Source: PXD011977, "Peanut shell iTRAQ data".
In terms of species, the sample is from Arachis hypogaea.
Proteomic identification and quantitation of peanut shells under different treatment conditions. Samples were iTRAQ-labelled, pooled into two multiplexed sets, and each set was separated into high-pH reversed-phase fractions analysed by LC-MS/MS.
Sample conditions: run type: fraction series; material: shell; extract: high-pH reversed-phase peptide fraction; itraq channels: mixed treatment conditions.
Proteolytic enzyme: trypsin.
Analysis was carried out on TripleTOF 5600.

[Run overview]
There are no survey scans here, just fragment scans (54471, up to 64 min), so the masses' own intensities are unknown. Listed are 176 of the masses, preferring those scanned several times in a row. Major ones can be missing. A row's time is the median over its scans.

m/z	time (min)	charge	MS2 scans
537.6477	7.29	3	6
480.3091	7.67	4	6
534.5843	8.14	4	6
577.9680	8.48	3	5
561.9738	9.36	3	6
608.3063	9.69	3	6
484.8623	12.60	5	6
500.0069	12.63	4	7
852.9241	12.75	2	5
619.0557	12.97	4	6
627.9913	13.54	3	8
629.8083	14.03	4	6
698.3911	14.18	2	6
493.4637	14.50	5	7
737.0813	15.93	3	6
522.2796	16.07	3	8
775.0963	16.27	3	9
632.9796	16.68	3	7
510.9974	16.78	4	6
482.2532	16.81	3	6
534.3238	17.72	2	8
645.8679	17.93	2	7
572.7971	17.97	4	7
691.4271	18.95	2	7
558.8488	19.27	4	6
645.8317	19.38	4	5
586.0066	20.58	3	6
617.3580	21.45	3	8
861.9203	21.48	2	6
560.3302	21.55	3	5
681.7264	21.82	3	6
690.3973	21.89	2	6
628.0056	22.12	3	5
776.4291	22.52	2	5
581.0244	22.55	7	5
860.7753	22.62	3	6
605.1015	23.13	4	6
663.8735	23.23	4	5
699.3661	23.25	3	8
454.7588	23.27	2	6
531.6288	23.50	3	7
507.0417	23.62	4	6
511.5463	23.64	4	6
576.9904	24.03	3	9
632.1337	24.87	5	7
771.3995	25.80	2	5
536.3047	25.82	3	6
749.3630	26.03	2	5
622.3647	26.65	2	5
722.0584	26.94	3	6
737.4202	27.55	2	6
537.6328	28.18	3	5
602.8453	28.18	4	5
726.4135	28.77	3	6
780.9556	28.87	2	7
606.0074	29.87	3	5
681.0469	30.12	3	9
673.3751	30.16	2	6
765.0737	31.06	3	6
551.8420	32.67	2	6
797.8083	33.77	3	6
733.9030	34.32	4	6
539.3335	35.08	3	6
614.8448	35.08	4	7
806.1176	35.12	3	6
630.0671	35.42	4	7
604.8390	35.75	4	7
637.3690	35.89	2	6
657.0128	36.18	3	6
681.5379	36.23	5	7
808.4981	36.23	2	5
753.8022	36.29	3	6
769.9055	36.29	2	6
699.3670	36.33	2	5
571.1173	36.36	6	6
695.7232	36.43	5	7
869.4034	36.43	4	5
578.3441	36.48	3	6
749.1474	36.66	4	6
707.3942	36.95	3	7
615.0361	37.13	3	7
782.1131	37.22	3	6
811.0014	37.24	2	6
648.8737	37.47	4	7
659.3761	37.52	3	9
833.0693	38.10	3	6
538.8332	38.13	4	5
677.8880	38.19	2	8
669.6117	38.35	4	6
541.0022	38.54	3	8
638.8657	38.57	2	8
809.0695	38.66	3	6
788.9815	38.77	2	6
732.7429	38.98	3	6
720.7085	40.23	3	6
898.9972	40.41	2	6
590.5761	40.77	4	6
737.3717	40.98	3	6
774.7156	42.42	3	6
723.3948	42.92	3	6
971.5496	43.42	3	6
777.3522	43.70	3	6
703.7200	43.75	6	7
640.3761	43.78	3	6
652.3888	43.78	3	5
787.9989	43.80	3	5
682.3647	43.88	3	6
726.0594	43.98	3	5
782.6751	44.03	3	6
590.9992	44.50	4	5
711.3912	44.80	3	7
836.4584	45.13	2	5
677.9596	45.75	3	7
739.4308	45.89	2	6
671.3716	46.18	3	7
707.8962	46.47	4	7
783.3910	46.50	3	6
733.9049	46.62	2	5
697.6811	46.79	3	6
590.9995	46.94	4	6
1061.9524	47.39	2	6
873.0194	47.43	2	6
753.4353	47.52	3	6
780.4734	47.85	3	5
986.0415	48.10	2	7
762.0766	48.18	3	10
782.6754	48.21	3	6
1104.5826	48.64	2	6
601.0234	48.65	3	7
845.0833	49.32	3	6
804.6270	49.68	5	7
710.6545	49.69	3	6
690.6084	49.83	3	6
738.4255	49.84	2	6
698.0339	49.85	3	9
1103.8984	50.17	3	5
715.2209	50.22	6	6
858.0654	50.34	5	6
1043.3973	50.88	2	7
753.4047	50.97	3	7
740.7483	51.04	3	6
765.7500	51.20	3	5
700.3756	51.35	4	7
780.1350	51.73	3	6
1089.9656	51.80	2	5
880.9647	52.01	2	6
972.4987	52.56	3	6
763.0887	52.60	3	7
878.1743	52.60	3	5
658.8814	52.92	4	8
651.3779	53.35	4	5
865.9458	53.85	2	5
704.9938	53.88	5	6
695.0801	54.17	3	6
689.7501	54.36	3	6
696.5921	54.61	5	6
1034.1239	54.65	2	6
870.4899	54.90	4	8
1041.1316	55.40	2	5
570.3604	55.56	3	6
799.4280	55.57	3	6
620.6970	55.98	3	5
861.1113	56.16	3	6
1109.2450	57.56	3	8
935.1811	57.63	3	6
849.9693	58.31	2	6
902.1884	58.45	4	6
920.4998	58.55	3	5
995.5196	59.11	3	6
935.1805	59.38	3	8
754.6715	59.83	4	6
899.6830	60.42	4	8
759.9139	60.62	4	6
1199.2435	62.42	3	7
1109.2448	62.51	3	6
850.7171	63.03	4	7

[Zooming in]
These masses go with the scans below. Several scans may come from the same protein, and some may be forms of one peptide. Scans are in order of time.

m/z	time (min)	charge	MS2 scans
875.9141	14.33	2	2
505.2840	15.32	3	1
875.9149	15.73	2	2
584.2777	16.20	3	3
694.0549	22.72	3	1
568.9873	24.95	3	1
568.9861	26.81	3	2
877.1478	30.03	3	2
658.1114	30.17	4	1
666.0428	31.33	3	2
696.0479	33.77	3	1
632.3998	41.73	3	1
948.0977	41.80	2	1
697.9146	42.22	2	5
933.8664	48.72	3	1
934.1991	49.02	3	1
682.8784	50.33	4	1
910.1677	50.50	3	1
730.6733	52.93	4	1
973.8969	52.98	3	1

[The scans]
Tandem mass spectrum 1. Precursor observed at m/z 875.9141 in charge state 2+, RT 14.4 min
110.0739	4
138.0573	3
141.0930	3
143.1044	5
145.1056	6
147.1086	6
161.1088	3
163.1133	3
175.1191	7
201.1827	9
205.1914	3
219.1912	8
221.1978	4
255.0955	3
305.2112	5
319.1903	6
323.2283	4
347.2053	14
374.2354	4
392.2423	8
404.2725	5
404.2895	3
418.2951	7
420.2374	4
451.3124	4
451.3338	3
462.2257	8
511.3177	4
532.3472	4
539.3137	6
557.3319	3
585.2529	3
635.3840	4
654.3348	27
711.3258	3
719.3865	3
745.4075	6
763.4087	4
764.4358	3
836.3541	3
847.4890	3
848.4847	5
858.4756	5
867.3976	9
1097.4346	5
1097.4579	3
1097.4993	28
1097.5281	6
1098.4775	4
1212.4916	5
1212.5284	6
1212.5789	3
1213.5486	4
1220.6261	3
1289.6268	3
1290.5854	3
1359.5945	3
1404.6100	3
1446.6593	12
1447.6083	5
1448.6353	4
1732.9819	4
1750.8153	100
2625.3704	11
Peak assignments:
175.12 → y1 +R
347.21 → y3 +AT
462.23 → y4 +D
1097.50 → y11
1212.53 → y12 +N[Deamidated]
1359.59 → y13 +F
392.24 → b1 +[iTRAQ8plex]-S
539.31 → b2 +F
654.33 → b3 +N[Deamidated]
1404.61 → b11
511.32 → a2
867.40 → p-NH3(2+)
1750.82 → p
305.21 → whole tag
Peptide: [iTRAQ8plex]-SFN[Deamidated]GFGTTGDDATR, medium
Source protein: chitinase (Ahy_A01g003887, A0A445EUL2), if the peptide is right

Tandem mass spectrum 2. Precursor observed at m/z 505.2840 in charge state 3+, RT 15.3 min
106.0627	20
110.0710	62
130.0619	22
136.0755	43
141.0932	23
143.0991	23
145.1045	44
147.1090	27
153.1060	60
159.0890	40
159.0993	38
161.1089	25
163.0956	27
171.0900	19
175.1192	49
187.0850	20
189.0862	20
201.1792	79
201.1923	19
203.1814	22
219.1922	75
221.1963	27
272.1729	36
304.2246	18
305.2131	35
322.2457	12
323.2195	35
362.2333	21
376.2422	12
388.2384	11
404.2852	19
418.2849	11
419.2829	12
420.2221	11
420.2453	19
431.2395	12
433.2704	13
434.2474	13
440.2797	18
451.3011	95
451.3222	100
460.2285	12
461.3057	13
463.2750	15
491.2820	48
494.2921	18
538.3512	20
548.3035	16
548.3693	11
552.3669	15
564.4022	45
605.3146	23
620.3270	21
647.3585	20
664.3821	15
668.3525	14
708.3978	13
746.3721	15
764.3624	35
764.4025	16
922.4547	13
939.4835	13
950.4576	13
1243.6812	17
Peak assignments:
451.32 → y1 +K[iTRAQ8plex]
564.40 → y2 +L
420.25 → b1 +[iTRAQ8plex]-D
491.28 → b2 +A
620.33 → b3 +E
764.36 → b5 +SG
950.46 → b6 +W
746.37 → b5-H2O
463.28 → a2
159.09 → W immonium
305.21 → whole tag
Peptide: [iTRAQ8plex]-DAESGWLK[iTRAQ8plex], medium
Source protein: RNA helicase (Ahy_A02g005841, A0A445E8L3), if the peptide is right

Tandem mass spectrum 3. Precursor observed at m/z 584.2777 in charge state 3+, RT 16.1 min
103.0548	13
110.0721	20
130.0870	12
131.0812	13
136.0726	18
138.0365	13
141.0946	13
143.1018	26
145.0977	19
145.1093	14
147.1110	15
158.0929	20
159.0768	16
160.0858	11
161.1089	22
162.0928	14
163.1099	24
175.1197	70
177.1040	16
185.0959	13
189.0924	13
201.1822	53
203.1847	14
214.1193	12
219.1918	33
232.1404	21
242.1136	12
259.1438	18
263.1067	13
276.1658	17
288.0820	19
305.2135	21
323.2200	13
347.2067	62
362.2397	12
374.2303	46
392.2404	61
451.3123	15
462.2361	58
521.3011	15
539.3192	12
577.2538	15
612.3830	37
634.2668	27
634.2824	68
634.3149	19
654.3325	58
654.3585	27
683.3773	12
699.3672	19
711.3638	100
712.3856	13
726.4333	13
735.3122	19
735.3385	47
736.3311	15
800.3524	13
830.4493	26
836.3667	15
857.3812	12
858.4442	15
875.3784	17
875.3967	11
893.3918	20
Peak assignments:
175.12 → y1 +R
276.17 → y2 +T
347.21 → y3 +A
462.24 → y4 +D
577.25 → y5 +D
634.28 → y6 +G
735.34 → y7 +T
836.37 → y8 +T
893.39 → y9 +G
392.24 → b1 +[iTRAQ8plex]-S
539.32 → b2 +F
654.33 → b3 +N[Deamidated]
711.36 → b4 +G
858.44 → b5 +F
158.09 → y1-NH3
259.14 → y2-NH3
875.38 → y9-H2O
521.30 → b2-H2O
131.08 → internal-GT-CO
159.08 → internal-GT
288.08 → internal-GDD
305.21 → whole tag
Peptide: [iTRAQ8plex]-SFN[Deamidated]GFGTTGDDATR, high
Source protein: chitinase (Ahy_A01g003887, A0A445EUL2)

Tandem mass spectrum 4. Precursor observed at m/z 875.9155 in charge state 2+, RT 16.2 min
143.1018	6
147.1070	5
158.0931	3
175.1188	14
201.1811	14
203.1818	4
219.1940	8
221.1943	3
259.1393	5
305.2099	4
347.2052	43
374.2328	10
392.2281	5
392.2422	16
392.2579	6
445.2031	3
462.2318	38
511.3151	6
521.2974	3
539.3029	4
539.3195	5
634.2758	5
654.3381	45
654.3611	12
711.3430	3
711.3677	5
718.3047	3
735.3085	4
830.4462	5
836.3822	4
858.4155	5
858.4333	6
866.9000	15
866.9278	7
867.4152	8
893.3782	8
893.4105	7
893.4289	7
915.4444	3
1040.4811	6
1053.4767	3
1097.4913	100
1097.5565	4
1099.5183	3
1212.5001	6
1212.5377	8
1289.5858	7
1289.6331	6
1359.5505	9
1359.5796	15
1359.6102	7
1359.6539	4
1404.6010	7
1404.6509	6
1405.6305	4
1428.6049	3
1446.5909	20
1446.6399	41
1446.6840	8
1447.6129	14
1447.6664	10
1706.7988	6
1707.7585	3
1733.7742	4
The same neutral mass as scan 3, at another charge and at about the same time. Recurring here: that scan's b4, b5, y1, y3, y4, y6, y8 and y9.
Peak assignments:
175.12 → y1 +R
347.21 → y3 +AT
462.23 → y4 +D
634.28 → y6 +GD
836.38 → y8 +TT
893.41 → y9 +G
1040.48 → y10 +F
1097.49 → y11 +G
1212.50 → y12 +N[Deamidated]
1359.58 → y13 +F
392.24 → b1 +[iTRAQ8plex]-S
539.32 → b2 +F
654.34 → b3 +N[Deamidated]
711.37 → b4 +G
858.43 → b5 +F
915.44 → b6 +G
1289.59 → b10
1404.60 → b11 +D
158.09 → y1-NH3
259.14 → y2-NH3
445.20 → y4-NH3
718.30 → y7-NH3
521.30 → b2-H2O
1099.52 → b8-H2O
511.32 → a2
866.90 → p-H2O(2+)
867.42 → p-NH3(2+)
Peptide: [iTRAQ8plex]-SFN[Deamidated]GFGTTGDDATR, high
Source protein: chitinase (Ahy_A01g003887, A0A445EUL2)

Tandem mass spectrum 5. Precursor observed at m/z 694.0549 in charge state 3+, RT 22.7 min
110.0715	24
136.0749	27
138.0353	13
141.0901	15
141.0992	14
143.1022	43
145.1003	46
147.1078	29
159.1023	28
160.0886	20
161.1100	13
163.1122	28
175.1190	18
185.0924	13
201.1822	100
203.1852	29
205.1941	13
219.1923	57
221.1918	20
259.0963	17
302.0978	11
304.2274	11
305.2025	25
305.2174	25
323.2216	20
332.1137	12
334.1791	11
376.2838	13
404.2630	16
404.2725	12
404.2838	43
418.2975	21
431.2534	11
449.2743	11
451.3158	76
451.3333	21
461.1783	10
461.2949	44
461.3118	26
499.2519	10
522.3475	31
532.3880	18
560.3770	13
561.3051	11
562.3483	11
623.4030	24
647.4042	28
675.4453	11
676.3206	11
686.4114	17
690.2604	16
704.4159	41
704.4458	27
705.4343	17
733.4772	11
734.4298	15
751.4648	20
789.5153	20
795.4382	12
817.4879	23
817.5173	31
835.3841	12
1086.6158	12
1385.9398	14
Peak assignments: none
Peptide: not identified

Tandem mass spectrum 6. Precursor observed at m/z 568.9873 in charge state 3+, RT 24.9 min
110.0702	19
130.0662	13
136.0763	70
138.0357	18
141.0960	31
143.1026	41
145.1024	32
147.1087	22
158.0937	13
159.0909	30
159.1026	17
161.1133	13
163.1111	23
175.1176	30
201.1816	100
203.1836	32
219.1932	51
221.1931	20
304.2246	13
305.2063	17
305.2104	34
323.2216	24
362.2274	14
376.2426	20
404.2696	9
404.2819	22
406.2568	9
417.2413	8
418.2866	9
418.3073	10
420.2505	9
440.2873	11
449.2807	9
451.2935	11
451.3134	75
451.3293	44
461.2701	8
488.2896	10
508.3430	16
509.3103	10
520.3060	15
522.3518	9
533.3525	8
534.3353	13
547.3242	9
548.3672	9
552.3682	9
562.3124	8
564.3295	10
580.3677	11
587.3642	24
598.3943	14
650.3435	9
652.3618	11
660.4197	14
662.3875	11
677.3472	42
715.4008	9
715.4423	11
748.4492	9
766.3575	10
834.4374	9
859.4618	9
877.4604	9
Peak assignments:
175.12 → y1 +R
417.24 → y3 +LE
488.29 → y4 +A
715.40 → y6 +QV
376.24 → b1 +[iTRAQ8plex]-A
562.31 → b3 +GE
677.35 → b4 +D
877.46 → b6 +VT
158.09 → y1-NH3
859.46 → b6-H2O
305.21 → whole tag
Peptide: [iTRAQ8plex]-AGEDVTIQVALER, fairly high
Source protein: RNA helicase (Ahy_A02g005841, A0A445E8L3)

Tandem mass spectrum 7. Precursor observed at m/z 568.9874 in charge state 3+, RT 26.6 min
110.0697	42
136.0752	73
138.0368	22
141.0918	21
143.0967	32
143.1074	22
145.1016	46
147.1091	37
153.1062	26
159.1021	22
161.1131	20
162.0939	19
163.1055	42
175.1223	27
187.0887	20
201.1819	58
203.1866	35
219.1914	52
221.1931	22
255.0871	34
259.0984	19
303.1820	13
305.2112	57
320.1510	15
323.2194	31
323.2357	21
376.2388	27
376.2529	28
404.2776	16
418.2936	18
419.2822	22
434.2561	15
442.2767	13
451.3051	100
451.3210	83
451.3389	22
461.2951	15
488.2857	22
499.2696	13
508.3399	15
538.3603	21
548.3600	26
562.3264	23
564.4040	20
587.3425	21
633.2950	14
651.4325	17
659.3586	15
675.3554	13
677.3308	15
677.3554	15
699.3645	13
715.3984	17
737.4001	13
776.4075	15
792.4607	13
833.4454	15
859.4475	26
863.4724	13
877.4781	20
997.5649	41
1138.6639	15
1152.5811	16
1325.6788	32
Same precursor as scan 6, but 2 min later. Recurring here: scan 6's b1, b4, y1, y4 and y6.
Peak assignments:
175.12 → y1 +R
488.29 → y4 +ALE
587.34 → y5 +V
715.40 → y6 +Q
376.25 → b1 +[iTRAQ8plex]-A
677.33 → b4 +GED
776.41 → b5 +V
859.45 → b6-H2O
305.21 → whole tag
Peptide: [iTRAQ8plex]-AGEDVTIQVALER, fairly high
Source protein: RNA helicase (Ahy_A02g005841, A0A445E8L3)

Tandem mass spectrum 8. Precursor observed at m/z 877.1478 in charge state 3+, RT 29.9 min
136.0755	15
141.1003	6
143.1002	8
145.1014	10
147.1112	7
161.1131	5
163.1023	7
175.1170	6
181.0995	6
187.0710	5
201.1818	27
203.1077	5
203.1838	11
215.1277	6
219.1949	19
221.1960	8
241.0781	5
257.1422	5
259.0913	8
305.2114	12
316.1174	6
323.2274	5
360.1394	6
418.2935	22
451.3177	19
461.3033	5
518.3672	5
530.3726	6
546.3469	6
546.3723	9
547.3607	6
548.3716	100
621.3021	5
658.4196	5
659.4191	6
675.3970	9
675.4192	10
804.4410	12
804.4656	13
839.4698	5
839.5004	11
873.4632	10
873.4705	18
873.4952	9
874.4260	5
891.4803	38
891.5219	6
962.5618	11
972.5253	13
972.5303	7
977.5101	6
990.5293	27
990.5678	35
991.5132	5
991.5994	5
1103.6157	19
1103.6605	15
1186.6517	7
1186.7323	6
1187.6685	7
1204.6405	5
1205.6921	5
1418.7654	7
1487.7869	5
Peak assignments:
451.32 → y1 +K[iTRAQ8plex]
548.37 → y2 +P
839.50 → y4 +YQ
418.29 → b1 +[iTRAQ8plex]-L
546.35 → b2 +Q
675.40 → b3 +E
804.44 → b4 +E
891.48 → b5 +S
990.53 → b6 +V
1103.62 → b7 +L
658.42 → y3-H2O
873.46 → b5-H2O
972.53 → b6-H2O
1186.65 → b8-H2O
1187.67 → b8-NH3
1487.79 → b11-H2O
518.37 → a2
187.07 → internal-EG
259.09 → internal-EE
360.14 → internal-TEE
136.08 → Y immonium
305.21 → whole tag
Peptide: [iTRAQ8plex]-LQEESVLTATEEGVYQPK[iTRAQ8plex], high
Source protein: RNA helicase (Ahy_A02g005841, A0A445E8L3)

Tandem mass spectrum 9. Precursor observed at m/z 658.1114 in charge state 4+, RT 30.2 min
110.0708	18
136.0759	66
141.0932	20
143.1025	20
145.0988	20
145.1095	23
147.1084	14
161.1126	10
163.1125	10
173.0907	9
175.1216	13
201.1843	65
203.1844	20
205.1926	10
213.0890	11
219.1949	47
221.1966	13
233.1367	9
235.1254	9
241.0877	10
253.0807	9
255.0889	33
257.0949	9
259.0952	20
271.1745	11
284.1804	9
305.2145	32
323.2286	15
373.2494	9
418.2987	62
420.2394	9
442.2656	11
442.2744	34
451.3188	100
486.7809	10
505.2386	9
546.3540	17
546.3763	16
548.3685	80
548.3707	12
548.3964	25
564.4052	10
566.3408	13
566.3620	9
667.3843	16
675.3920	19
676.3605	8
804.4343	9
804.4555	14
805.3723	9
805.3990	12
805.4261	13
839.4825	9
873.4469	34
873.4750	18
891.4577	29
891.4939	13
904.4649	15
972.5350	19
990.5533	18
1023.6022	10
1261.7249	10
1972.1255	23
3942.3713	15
The same neutral mass as scan 8, at another charge and at about the same time. The peaks in common include that scan's b1, b2, b3, b4, y1, y2 and y4.
Peak assignments:
451.32 → y1 +K[iTRAQ8plex]
548.37 → y2 +P
839.48 → y4 +YQ
418.30 → b1 +[iTRAQ8plex]-L
546.35 → b2 +Q
675.39 → b3 +E
804.43 → b4 +E
891.46 → b5 +S
990.55 → b6 +V
873.48 → b5-H2O
972.54 → b6-H2O
136.08 → Y immonium
305.21 → whole tag
Peptide: [iTRAQ8plex]-LQEESVLTATEEGVYQPK[iTRAQ8plex], high
Source protein: RNA helicase (Ahy_A02g005841, A0A445E8L3)

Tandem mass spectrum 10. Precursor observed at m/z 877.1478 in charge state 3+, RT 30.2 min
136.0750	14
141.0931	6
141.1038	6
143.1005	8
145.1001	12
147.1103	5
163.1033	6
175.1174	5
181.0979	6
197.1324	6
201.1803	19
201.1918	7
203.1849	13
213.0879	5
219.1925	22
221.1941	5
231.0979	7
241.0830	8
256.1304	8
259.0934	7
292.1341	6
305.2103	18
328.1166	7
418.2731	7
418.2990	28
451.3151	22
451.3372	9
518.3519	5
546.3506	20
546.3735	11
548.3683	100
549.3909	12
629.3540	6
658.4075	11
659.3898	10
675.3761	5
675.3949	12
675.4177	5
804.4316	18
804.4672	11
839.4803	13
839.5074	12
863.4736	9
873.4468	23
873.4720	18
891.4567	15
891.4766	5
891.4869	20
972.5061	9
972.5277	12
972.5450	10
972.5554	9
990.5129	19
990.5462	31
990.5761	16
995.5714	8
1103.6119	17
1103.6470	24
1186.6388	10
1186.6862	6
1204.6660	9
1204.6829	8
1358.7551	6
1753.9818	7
Same precursor as scan 8 and at about the same time. Shared peaks include that scan's b2, b3, b4, b5, b6, b7, y1 and y2.
Peak assignments:
451.32 → y1 +K[iTRAQ8plex]
548.37 → y2 +P
839.48 → y4 +YQ
995.57 → y6 +GV
418.30 → b1 +[iTRAQ8plex]-L
546.35 → b2 +Q
675.39 → b3 +E
804.43 → b4 +E
891.48 → b5 +S
990.55 → b6 +V
1103.61 → b7 +L
1204.67 → b8 +T
659.39 → y3-NH3
873.47 → b5-H2O
972.53 → b6-H2O
1186.64 → b8-H2O
1358.76 → b10-H2O
518.35 → a2
863.47 → a5
213.09 → internal-TE-H2O
231.10 → internal-TE
259.09 → internal-EE
136.08 → Y immonium
305.21 → whole tag
Peptide: [iTRAQ8plex]-LQEESVLTATEEGVYQPK[iTRAQ8plex], high
Source protein: RNA helicase (Ahy_A02g005841, A0A445E8L3)

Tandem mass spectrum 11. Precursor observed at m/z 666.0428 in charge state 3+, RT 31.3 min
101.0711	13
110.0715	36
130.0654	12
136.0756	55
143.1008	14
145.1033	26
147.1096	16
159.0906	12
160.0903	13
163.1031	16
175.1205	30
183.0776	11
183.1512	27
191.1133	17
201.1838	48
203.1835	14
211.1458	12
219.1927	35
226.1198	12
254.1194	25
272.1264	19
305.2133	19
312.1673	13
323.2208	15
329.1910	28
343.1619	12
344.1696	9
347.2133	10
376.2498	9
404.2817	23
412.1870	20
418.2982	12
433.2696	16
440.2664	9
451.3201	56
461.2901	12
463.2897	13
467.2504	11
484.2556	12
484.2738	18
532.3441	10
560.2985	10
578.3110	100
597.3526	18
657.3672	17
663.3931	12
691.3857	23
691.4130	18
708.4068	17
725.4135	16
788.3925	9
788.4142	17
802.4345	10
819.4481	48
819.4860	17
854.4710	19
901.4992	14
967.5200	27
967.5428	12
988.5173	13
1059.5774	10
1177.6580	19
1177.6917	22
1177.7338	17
Peak assignments:
175.12 → y1 +R
347.21 → y3 +AT
484.26 → y4 +H
597.35 → y5 +L
725.41 → y6 +Q
854.47 → y7 +E
967.54 → y8 +L
484.27 → y8(2+)
1177.66 → y10 +PI
463.29 → b2 +[iTRAQ8plex]-GT
578.31 → b3 +D
691.39 → b4 +L
819.45 → b5 +Q
329.19 → y3-H2O
560.30 → b3-H2O
802.43 → b5-NH3
101.07 → Q immonium
110.07 → H immonium
305.21 → whole tag
Peptide: [iTRAQ8plex]-GTDLQPILEQLHATR, high
Source protein: RNA helicase (Ahy_A02g005841, A0A445E8L3)

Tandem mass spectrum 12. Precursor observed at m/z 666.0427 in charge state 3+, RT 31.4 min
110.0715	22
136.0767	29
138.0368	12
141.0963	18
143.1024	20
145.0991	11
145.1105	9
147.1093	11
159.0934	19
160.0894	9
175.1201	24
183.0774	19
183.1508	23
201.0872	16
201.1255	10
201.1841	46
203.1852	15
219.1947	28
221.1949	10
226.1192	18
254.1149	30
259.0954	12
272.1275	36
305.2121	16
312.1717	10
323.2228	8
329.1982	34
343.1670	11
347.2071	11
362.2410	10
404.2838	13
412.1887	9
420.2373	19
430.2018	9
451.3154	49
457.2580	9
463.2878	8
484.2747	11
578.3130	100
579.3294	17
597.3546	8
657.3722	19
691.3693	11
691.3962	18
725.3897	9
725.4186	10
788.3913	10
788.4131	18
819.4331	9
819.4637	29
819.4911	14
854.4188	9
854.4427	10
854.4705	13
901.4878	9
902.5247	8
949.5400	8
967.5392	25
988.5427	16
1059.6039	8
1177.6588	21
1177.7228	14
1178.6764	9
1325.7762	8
Same precursor as scan 11 and at about the same time. Shared peaks include that scan's b5, y1, y3, y5, y6, y8, y8(2+) and y10.
Peak assignments:
175.12 → y1 +R
347.21 → y3 +AT
597.35 → y5 +LH
725.42 → y6 +Q
854.44 → y7 +E
967.54 → y8 +L
484.27 → y8(2+)
1177.66 → y10 +PI
362.24 → b1 +[iTRAQ8plex]-G
463.29 → b2 +T
578.31 → b3 +D
691.40 → b4 +L
819.46 → b5 +Q
329.20 → y3-H2O
579.33 → y5-H2O
949.54 → y8-H2O
902.52 → b14-H2O(2+)
110.07 → H immonium
Peptide: [iTRAQ8plex]-GTDLQPILEQLHATR, high
Source protein: RNA helicase (Ahy_A02g005841, A0A445E8L3)

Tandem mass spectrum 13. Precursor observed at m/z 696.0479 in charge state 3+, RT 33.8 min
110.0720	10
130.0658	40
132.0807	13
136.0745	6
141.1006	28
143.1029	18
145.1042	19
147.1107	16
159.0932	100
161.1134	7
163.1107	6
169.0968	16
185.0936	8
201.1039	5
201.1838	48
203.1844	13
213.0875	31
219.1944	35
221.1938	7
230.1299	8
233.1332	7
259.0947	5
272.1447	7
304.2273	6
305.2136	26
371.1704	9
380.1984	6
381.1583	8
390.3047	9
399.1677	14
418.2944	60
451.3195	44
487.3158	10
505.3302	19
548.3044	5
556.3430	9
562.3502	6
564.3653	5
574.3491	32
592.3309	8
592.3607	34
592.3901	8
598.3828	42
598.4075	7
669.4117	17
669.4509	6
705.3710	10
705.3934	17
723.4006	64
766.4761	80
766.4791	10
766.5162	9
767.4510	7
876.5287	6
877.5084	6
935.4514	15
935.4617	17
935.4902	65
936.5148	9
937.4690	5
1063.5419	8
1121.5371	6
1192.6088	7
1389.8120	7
Peak assignments:
451.32 → y1 +K[iTRAQ8plex]
598.38 → y2 +F
669.41 → y3 +A
766.48 → y4 +P
418.29 → b1 +[iTRAQ8plex]-I
505.33 → b2 +S
592.36 → b3 +S
723.40 → b4 +M
935.49 → b6 +PD
1192.61 → b8 +WA
877.51 → y5-NH3
487.32 → b2-H2O
574.35 → b3-H2O
705.39 → b4-H2O
390.30 → a1
564.37 → a3
141.10 → internal-PA-CO
169.10 → internal-PA
185.09 → internal-PD-CO
213.09 → internal-PD
399.17 → internal-PDW
159.09 → W immonium
305.21 → whole tag
Peptide: [iTRAQ8plex]-ISSMPDWAQPAFK[iTRAQ8plex], high
Source protein: RNA helicase (Ahy_A02g005841, A0A445E8L3)

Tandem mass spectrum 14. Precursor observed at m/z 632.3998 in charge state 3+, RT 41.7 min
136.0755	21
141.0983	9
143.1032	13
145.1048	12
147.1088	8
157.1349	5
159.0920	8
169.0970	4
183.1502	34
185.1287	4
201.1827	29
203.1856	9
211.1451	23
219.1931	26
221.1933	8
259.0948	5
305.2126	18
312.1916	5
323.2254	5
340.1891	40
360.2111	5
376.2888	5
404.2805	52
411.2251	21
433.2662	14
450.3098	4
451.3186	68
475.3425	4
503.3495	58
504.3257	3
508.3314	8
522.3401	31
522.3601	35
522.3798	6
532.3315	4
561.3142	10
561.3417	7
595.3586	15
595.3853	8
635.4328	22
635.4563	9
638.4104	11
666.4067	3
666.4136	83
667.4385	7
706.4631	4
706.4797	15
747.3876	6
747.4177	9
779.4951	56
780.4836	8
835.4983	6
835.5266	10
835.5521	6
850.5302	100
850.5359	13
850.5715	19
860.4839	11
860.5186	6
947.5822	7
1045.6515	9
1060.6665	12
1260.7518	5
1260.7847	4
Peak assignments:
451.32 → y1 +K[iTRAQ8plex]
522.36 → y2 +A
635.43 → y3 +L
706.48 → y4 +A
835.53 → y5 +E
1045.65 → y7 +PI
404.28 → b1 +[iTRAQ8plex]-V
503.35 → b2 +V
666.41 → b3 +Y
779.50 → b4 +I
850.54 → b5 +A
947.58 → b6 +P
1060.67 → b7 +I
1260.75 → b9 +EA
376.29 → a1
638.41 → a3
157.13 → internal-IA-CO
169.10 → internal-AP
183.15 → internal-PI-CO
185.13 → internal-IA
211.15 → internal-PI
340.19 → internal-PIE
411.23 → internal-APIE
136.08 → Y immonium
305.21 → whole tag
Peptide: [iTRAQ8plex]-VVYIAPIEALAK[iTRAQ8plex], high
Source protein: RNA helicase (Ahy_A02g005841, A0A445E8L3)

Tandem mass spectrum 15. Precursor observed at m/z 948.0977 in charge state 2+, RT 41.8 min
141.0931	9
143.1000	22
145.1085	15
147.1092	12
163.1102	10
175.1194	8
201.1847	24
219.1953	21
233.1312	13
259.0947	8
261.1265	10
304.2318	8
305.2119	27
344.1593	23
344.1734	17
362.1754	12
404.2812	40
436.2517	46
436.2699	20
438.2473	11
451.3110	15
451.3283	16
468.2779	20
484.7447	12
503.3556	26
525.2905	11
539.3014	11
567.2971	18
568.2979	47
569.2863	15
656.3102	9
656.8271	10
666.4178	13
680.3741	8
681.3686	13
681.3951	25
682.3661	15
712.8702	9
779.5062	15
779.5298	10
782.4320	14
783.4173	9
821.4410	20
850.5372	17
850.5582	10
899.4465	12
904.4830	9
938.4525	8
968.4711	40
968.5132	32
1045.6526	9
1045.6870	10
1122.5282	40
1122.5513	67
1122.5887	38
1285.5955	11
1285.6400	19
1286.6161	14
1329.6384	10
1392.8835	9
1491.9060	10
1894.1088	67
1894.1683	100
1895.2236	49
The same neutral mass as scan 14, in a different charge state and at about the same time. Shared peaks include scan 14's b1, b2, b3, b4, b5, y1 and y7.
Peak assignments:
451.31 → y1 +K[iTRAQ8plex]
1045.65 → y7
1491.91 → y11
404.28 → b1 +[iTRAQ8plex]-V
503.36 → b2 +V
666.42 → b3 +Y
779.51 → b4 +I
850.54 → b5 +A
305.21 → whole tag
Peptide: [iTRAQ8plex]-VVYIAPIEALAK[iTRAQ8plex], fairly high
Source protein: RNA helicase (Ahy_A02g005841, A0A445E8L3)

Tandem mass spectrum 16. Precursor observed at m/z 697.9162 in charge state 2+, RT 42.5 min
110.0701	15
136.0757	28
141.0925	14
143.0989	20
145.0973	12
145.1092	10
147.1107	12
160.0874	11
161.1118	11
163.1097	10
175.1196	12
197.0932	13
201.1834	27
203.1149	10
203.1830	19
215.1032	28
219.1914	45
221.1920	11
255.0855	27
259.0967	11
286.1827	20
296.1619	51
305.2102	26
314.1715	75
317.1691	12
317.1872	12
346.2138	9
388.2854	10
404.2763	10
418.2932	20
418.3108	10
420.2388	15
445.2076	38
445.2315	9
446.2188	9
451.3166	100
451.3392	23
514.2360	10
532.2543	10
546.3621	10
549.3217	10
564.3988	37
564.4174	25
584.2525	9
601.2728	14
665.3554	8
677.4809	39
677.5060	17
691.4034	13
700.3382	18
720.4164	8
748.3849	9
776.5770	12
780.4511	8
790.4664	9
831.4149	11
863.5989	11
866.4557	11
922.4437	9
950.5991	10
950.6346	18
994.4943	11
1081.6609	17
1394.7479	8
Peak assignments:
451.32 → y1 +K[iTRAQ8plex]
564.40 → y2 +L
677.48 → y3 +L
863.60 → y5 +SV
950.63 → y6 +S
1081.66 → y7 +M
215.10 → b2 +[Acetyl]-AT
314.17 → b3 +V
445.21 → b4 +M
831.41 → b8
197.09 → b2-H2O
296.16 → b3-H2O
514.24 → b5-H2O
601.27 → b6-H2O
700.34 → b7-H2O
305.21 → whole tag
Peptide: [Acetyl]-ATVMSSVLLK[iTRAQ8plex], high
Source protein: Steroid 5-alpha-reductase (DS421_19g662210, A0A6B9VCW3)

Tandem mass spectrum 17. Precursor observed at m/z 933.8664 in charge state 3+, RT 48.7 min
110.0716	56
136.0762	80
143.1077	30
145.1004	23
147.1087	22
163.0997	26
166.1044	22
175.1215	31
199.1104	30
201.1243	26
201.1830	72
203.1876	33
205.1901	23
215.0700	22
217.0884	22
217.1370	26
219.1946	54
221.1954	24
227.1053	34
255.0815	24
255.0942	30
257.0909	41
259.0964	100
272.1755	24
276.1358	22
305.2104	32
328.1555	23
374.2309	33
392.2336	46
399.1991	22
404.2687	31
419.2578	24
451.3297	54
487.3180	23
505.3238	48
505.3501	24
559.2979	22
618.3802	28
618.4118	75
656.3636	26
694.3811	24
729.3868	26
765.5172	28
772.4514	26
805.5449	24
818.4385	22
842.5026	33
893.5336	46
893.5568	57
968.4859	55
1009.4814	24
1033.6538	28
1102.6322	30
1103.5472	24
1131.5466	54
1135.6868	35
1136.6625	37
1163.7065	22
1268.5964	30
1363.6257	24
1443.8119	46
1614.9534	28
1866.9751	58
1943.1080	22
Peak assignments:
175.12 → y1 +R
272.18 → y2 +P
1033.65 → y6
505.32 → b2 +[iTRAQ8plex]-SL
618.41 → b3 +L
893.53 → b5 +FQ
1135.69 → b7 +IE
694.38 → y9-NH3(2+)
487.32 → b2-H2O
136.08 → Y immonium
Peptide: [iTRAQ8plex]-SLLFQIEYPEIEDLTK[iTRAQ8plex]PR, fairly high
Source protein: Matrin-type domain-containing protein (Ahy_A10g047234, A0A445B220)

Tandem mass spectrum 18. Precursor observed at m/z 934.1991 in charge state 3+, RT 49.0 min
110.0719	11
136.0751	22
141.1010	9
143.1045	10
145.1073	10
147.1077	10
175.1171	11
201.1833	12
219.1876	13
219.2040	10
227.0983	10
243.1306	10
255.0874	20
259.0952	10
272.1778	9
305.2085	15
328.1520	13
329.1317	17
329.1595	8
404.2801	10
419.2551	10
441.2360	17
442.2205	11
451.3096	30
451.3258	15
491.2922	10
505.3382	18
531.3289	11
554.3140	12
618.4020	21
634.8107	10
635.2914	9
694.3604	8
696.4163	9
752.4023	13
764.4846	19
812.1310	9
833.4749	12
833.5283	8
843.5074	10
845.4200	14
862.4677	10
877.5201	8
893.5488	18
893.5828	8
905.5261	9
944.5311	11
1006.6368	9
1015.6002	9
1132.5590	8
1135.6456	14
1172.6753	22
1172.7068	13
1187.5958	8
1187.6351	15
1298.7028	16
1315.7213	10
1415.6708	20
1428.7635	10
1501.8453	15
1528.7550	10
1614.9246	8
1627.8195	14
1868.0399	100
Peak assignments:
175.12 → y1 +R
1501.85 → y10
505.34 → b2 +[iTRAQ8plex]-SL
618.40 → b3 +L
893.55 → b5 +FQ
1006.64 → b6 +I
1135.65 → b7 +E
1015.60 → y6-H2O
136.08 → Y immonium
305.21 → whole tag
Peptide: [iTRAQ8plex]-SLLFQIEYPEIEDLTK[iTRAQ8plex]PR via the M+1 peak, low
Source protein: Matrin-type domain-containing protein (Ahy_A10g047234, A0A445B220), if the peptide is right

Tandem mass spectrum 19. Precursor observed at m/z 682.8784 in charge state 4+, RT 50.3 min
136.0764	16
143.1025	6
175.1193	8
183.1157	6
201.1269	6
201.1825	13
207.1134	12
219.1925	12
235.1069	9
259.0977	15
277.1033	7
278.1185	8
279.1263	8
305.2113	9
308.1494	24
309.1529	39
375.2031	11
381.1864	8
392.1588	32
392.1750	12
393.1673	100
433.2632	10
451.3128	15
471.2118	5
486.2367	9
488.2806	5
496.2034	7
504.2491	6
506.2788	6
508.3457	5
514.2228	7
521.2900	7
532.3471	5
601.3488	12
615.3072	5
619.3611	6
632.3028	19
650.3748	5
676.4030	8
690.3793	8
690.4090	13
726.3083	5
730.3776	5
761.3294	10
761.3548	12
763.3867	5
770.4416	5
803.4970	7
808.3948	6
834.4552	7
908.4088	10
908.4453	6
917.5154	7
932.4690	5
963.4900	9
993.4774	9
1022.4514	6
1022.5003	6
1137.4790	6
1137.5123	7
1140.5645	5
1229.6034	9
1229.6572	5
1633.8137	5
Peak assignments:
175.12 → y1 +R
601.35 → y5
730.38 → y6 +E
1229.60 → y11
615.31 → y11(2+)
963.49 → y18(2+)
506.28 → b2 +[iTRAQ8plex]-NS
619.36 → b3 +I
690.41 → b4 +A
803.50 → b5 +L
488.28 → b2-H2O
305.21 → whole tag
Peptide: [iTRAQ8plex]-NSIALEQALAAIPSIDSEAVQQR, fairly high
Source protein: Exocyst complex component Sec8 (Ahy_B09g098885, A0A444XSD6)

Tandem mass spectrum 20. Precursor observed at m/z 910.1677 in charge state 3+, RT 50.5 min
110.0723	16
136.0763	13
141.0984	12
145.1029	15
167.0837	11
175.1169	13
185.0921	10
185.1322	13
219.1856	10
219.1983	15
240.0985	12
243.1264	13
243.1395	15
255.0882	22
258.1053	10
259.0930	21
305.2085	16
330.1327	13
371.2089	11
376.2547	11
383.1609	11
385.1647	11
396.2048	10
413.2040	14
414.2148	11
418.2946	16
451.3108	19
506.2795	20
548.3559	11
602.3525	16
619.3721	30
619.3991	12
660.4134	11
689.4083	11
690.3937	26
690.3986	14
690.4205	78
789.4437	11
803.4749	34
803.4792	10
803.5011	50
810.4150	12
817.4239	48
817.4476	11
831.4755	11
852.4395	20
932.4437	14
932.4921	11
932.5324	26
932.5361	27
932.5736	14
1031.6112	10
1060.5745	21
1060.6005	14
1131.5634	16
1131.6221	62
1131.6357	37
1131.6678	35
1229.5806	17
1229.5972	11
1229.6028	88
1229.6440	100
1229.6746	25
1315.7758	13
The same neutral mass as scan 19, at another charge and at about the same time. Shared peaks include that scan's b2, b3, b4, b5, y1 and y11.
Peak assignments:
175.12 → y1 +R
817.42 → y7
932.44 → y8 +D
1229.60 → y11 +PSI
506.28 → b2 +[iTRAQ8plex]-NS
619.37 → b3 +I
690.40 → b4 +A
803.50 → b5 +L
932.54 → b6 +E
1060.60 → b7 +Q
1131.64 → b8 +A
1315.78 → b10 +LA
414.21 → y3-NH3
602.35 → b3-NH3
413.20 → internal-PSID
Peptide: [iTRAQ8plex]-NSIALEQALAAIPSIDSEAVQQR, high
Source protein: Exocyst complex component Sec8 (Ahy_B09g098885, A0A444XSD6)

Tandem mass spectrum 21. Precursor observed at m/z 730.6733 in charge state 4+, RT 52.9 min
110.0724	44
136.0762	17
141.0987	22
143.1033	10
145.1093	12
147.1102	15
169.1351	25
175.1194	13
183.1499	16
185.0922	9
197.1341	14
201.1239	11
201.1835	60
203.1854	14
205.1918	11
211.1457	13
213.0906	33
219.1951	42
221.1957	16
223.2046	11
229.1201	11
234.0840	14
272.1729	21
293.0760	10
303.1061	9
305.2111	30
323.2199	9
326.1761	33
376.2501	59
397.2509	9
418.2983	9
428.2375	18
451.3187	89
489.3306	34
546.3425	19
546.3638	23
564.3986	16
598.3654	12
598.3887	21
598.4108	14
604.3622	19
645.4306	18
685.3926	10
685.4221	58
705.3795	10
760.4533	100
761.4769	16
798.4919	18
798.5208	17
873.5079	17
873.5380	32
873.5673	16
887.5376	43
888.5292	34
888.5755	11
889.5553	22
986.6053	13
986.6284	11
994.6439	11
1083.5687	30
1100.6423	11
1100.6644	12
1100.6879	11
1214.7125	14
Peak assignments:
451.32 → y1 +K[iTRAQ8plex]
598.39 → y2 +F
685.42 → y3 +S
798.49 → y4 +I
376.25 → b1 +[iTRAQ8plex]-A
489.33 → b2 +I
546.36 → b3 +G
645.43 → b4 +V
760.45 → b5 +D
873.54 → b6 +L
986.63 → b7 +L
1100.66 → b8 +N
1214.71 → b9 +N
305.21 → whole tag
Peptide: [iTRAQ8plex]-AIGVDLLNNPDLVATDPVISFK[iTRAQ8plex], high
Source protein: chitinase (Ahy_A01g003887, A0A445EUL2)

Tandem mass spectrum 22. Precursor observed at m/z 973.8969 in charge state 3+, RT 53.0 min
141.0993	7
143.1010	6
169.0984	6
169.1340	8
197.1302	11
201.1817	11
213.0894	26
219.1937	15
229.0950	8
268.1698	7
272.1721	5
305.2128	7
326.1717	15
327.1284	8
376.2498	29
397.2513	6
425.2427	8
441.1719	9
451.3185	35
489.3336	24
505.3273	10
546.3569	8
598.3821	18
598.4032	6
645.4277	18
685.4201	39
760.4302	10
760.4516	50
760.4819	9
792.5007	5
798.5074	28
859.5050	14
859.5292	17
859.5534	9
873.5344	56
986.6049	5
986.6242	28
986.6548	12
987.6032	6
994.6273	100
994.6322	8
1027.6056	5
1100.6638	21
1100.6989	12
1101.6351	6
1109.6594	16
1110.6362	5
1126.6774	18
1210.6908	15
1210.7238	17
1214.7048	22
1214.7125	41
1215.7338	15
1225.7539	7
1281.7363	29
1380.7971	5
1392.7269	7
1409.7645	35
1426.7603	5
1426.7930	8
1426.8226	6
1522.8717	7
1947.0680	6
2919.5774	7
The same neutral mass as scan 21, in a different charge state and at about the same time. Recurring here: that scan's b6, b7, b8, b9, y1, y2, y3 and y4.
Peak assignments:
451.32 → y1 +K[iTRAQ8plex]
598.38 → y2 +F
685.42 → y3 +S
798.51 → y4 +I
994.63 → y6 +PV
1109.66 → y7 +D
1210.69 → y8 +T
1281.74 → y9 +A
1380.80 → y10 +V
376.25 → b1 +[iTRAQ8plex]-A
489.33 → b2 +I
546.36 → b3 +G
645.43 → b4 +V
760.45 → b5 +D
873.53 → b6 +L
986.62 → b7 +L
1100.66 → b8 +N
1214.70 → b9 +N
1426.79 → b11 +PD
1409.76 → b11-NH3
169.13 → internal-PV-CO
197.13 → internal-PV
213.09 → internal-PD
229.10 → internal-NN
326.17 → internal-PDL
327.13 → internal-NPD
425.24 → internal-PDLV
441.17 → internal-NNPD
305.21 → whole tag
Peptide: [iTRAQ8plex]-AIGVDLLNNPDLVATDPVISFK[iTRAQ8plex], high
Source protein: chitinase (Ahy_A01g003887, A0A445EUL2)

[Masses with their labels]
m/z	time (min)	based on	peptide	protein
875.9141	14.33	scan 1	[iTRAQ8plex]-SFN[Deamidated]GFGTTGDDATR (uncertain)	chitinase (A0A445EUL2), if the peptide is right
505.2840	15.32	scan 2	[iTRAQ8plex]-DAESGWLK[iTRAQ8plex] (uncertain)	RNA helicase (A0A445E8L3), if the peptide is right
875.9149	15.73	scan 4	[iTRAQ8plex]-SFN[Deamidated]GFGTTGDDATR	chitinase (A0A445EUL2)
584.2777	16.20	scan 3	[iTRAQ8plex]-SFN[Deamidated]GFGTTGDDATR	chitinase (A0A445EUL2)
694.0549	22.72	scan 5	not assigned	-
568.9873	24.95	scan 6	[iTRAQ8plex]-AGEDVTIQVALER	RNA helicase (A0A445E8L3)
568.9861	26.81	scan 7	[iTRAQ8plex]-AGEDVTIQVALER	RNA helicase (A0A445E8L3)
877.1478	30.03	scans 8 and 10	[iTRAQ8plex]-LQEESVLTATEEGVYQPK[iTRAQ8plex]	RNA helicase (A0A445E8L3)
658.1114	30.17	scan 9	[iTRAQ8plex]-LQEESVLTATEEGVYQPK[iTRAQ8plex]	RNA helicase (A0A445E8L3)
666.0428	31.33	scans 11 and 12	[iTRAQ8plex]-GTDLQPILEQLHATR	RNA helicase (A0A445E8L3)
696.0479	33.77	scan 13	[iTRAQ8plex]-ISSMPDWAQPAFK[iTRAQ8plex]	RNA helicase (A0A445E8L3)
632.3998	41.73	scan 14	[iTRAQ8plex]-VVYIAPIEALAK[iTRAQ8plex]	RNA helicase (A0A445E8L3)
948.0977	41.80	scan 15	[iTRAQ8plex]-VVYIAPIEALAK[iTRAQ8plex]	RNA helicase (A0A445E8L3)
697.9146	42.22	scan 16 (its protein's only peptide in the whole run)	[Acetyl]-ATVMSSVLLK[iTRAQ8plex]	Steroid 5-alpha-reductase (A0A6B9VCW3) (rests on one peptide)
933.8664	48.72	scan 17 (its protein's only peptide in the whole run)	[iTRAQ8plex]-SLLFQIEYPEIEDLTK[iTRAQ8plex]PR	Matrin-type domain-containing protein (A0A445B220) (rests on one peptide)
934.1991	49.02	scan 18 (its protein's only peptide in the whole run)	[iTRAQ8plex]-SLLFQIEYPEIEDLTK[iTRAQ8plex]PR via the M+1 peak (uncertain)	Matrin-type domain-containing protein (A0A445B220), if the peptide is right (rests on one peptide)
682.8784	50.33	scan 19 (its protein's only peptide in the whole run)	[iTRAQ8plex]-NSIALEQALAAIPSIDSEAVQQR	Exocyst complex component Sec8 (A0A444XSD6) (rests on one peptide)
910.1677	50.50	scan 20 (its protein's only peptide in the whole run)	[iTRAQ8plex]-NSIALEQALAAIPSIDSEAVQQR	Exocyst complex component Sec8 (A0A444XSD6) (rests on one peptide)
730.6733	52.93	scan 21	[iTRAQ8plex]-AIGVDLLNNPDLVATDPVISFK[iTRAQ8plex]	chitinase (A0A445EUL2)
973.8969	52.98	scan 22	[iTRAQ8plex]-AIGVDLLNNPDLVATDPVISFK[iTRAQ8plex]	chitinase (A0A445EUL2)

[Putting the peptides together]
- Scans 3, 4, 21 and 22: 2 peptides of chitinase (Ahy_A01g003887, A0A445EUL2). These scans cover residues 123-136 and 213-234 of its 333 residues. Scan 1 may belong here too.
- Scans 6, 7, 8, 9, 10, 11, 12, 13, 14 and 15: 5 peptides of RNA helicase (Ahy_A02g005841, A0A445E8L3). These scans cover residues 98-115, 371-385, 497-509, 1484-1495 and 2143-2155 of its 2252 residues. Scan 2 may belong here too.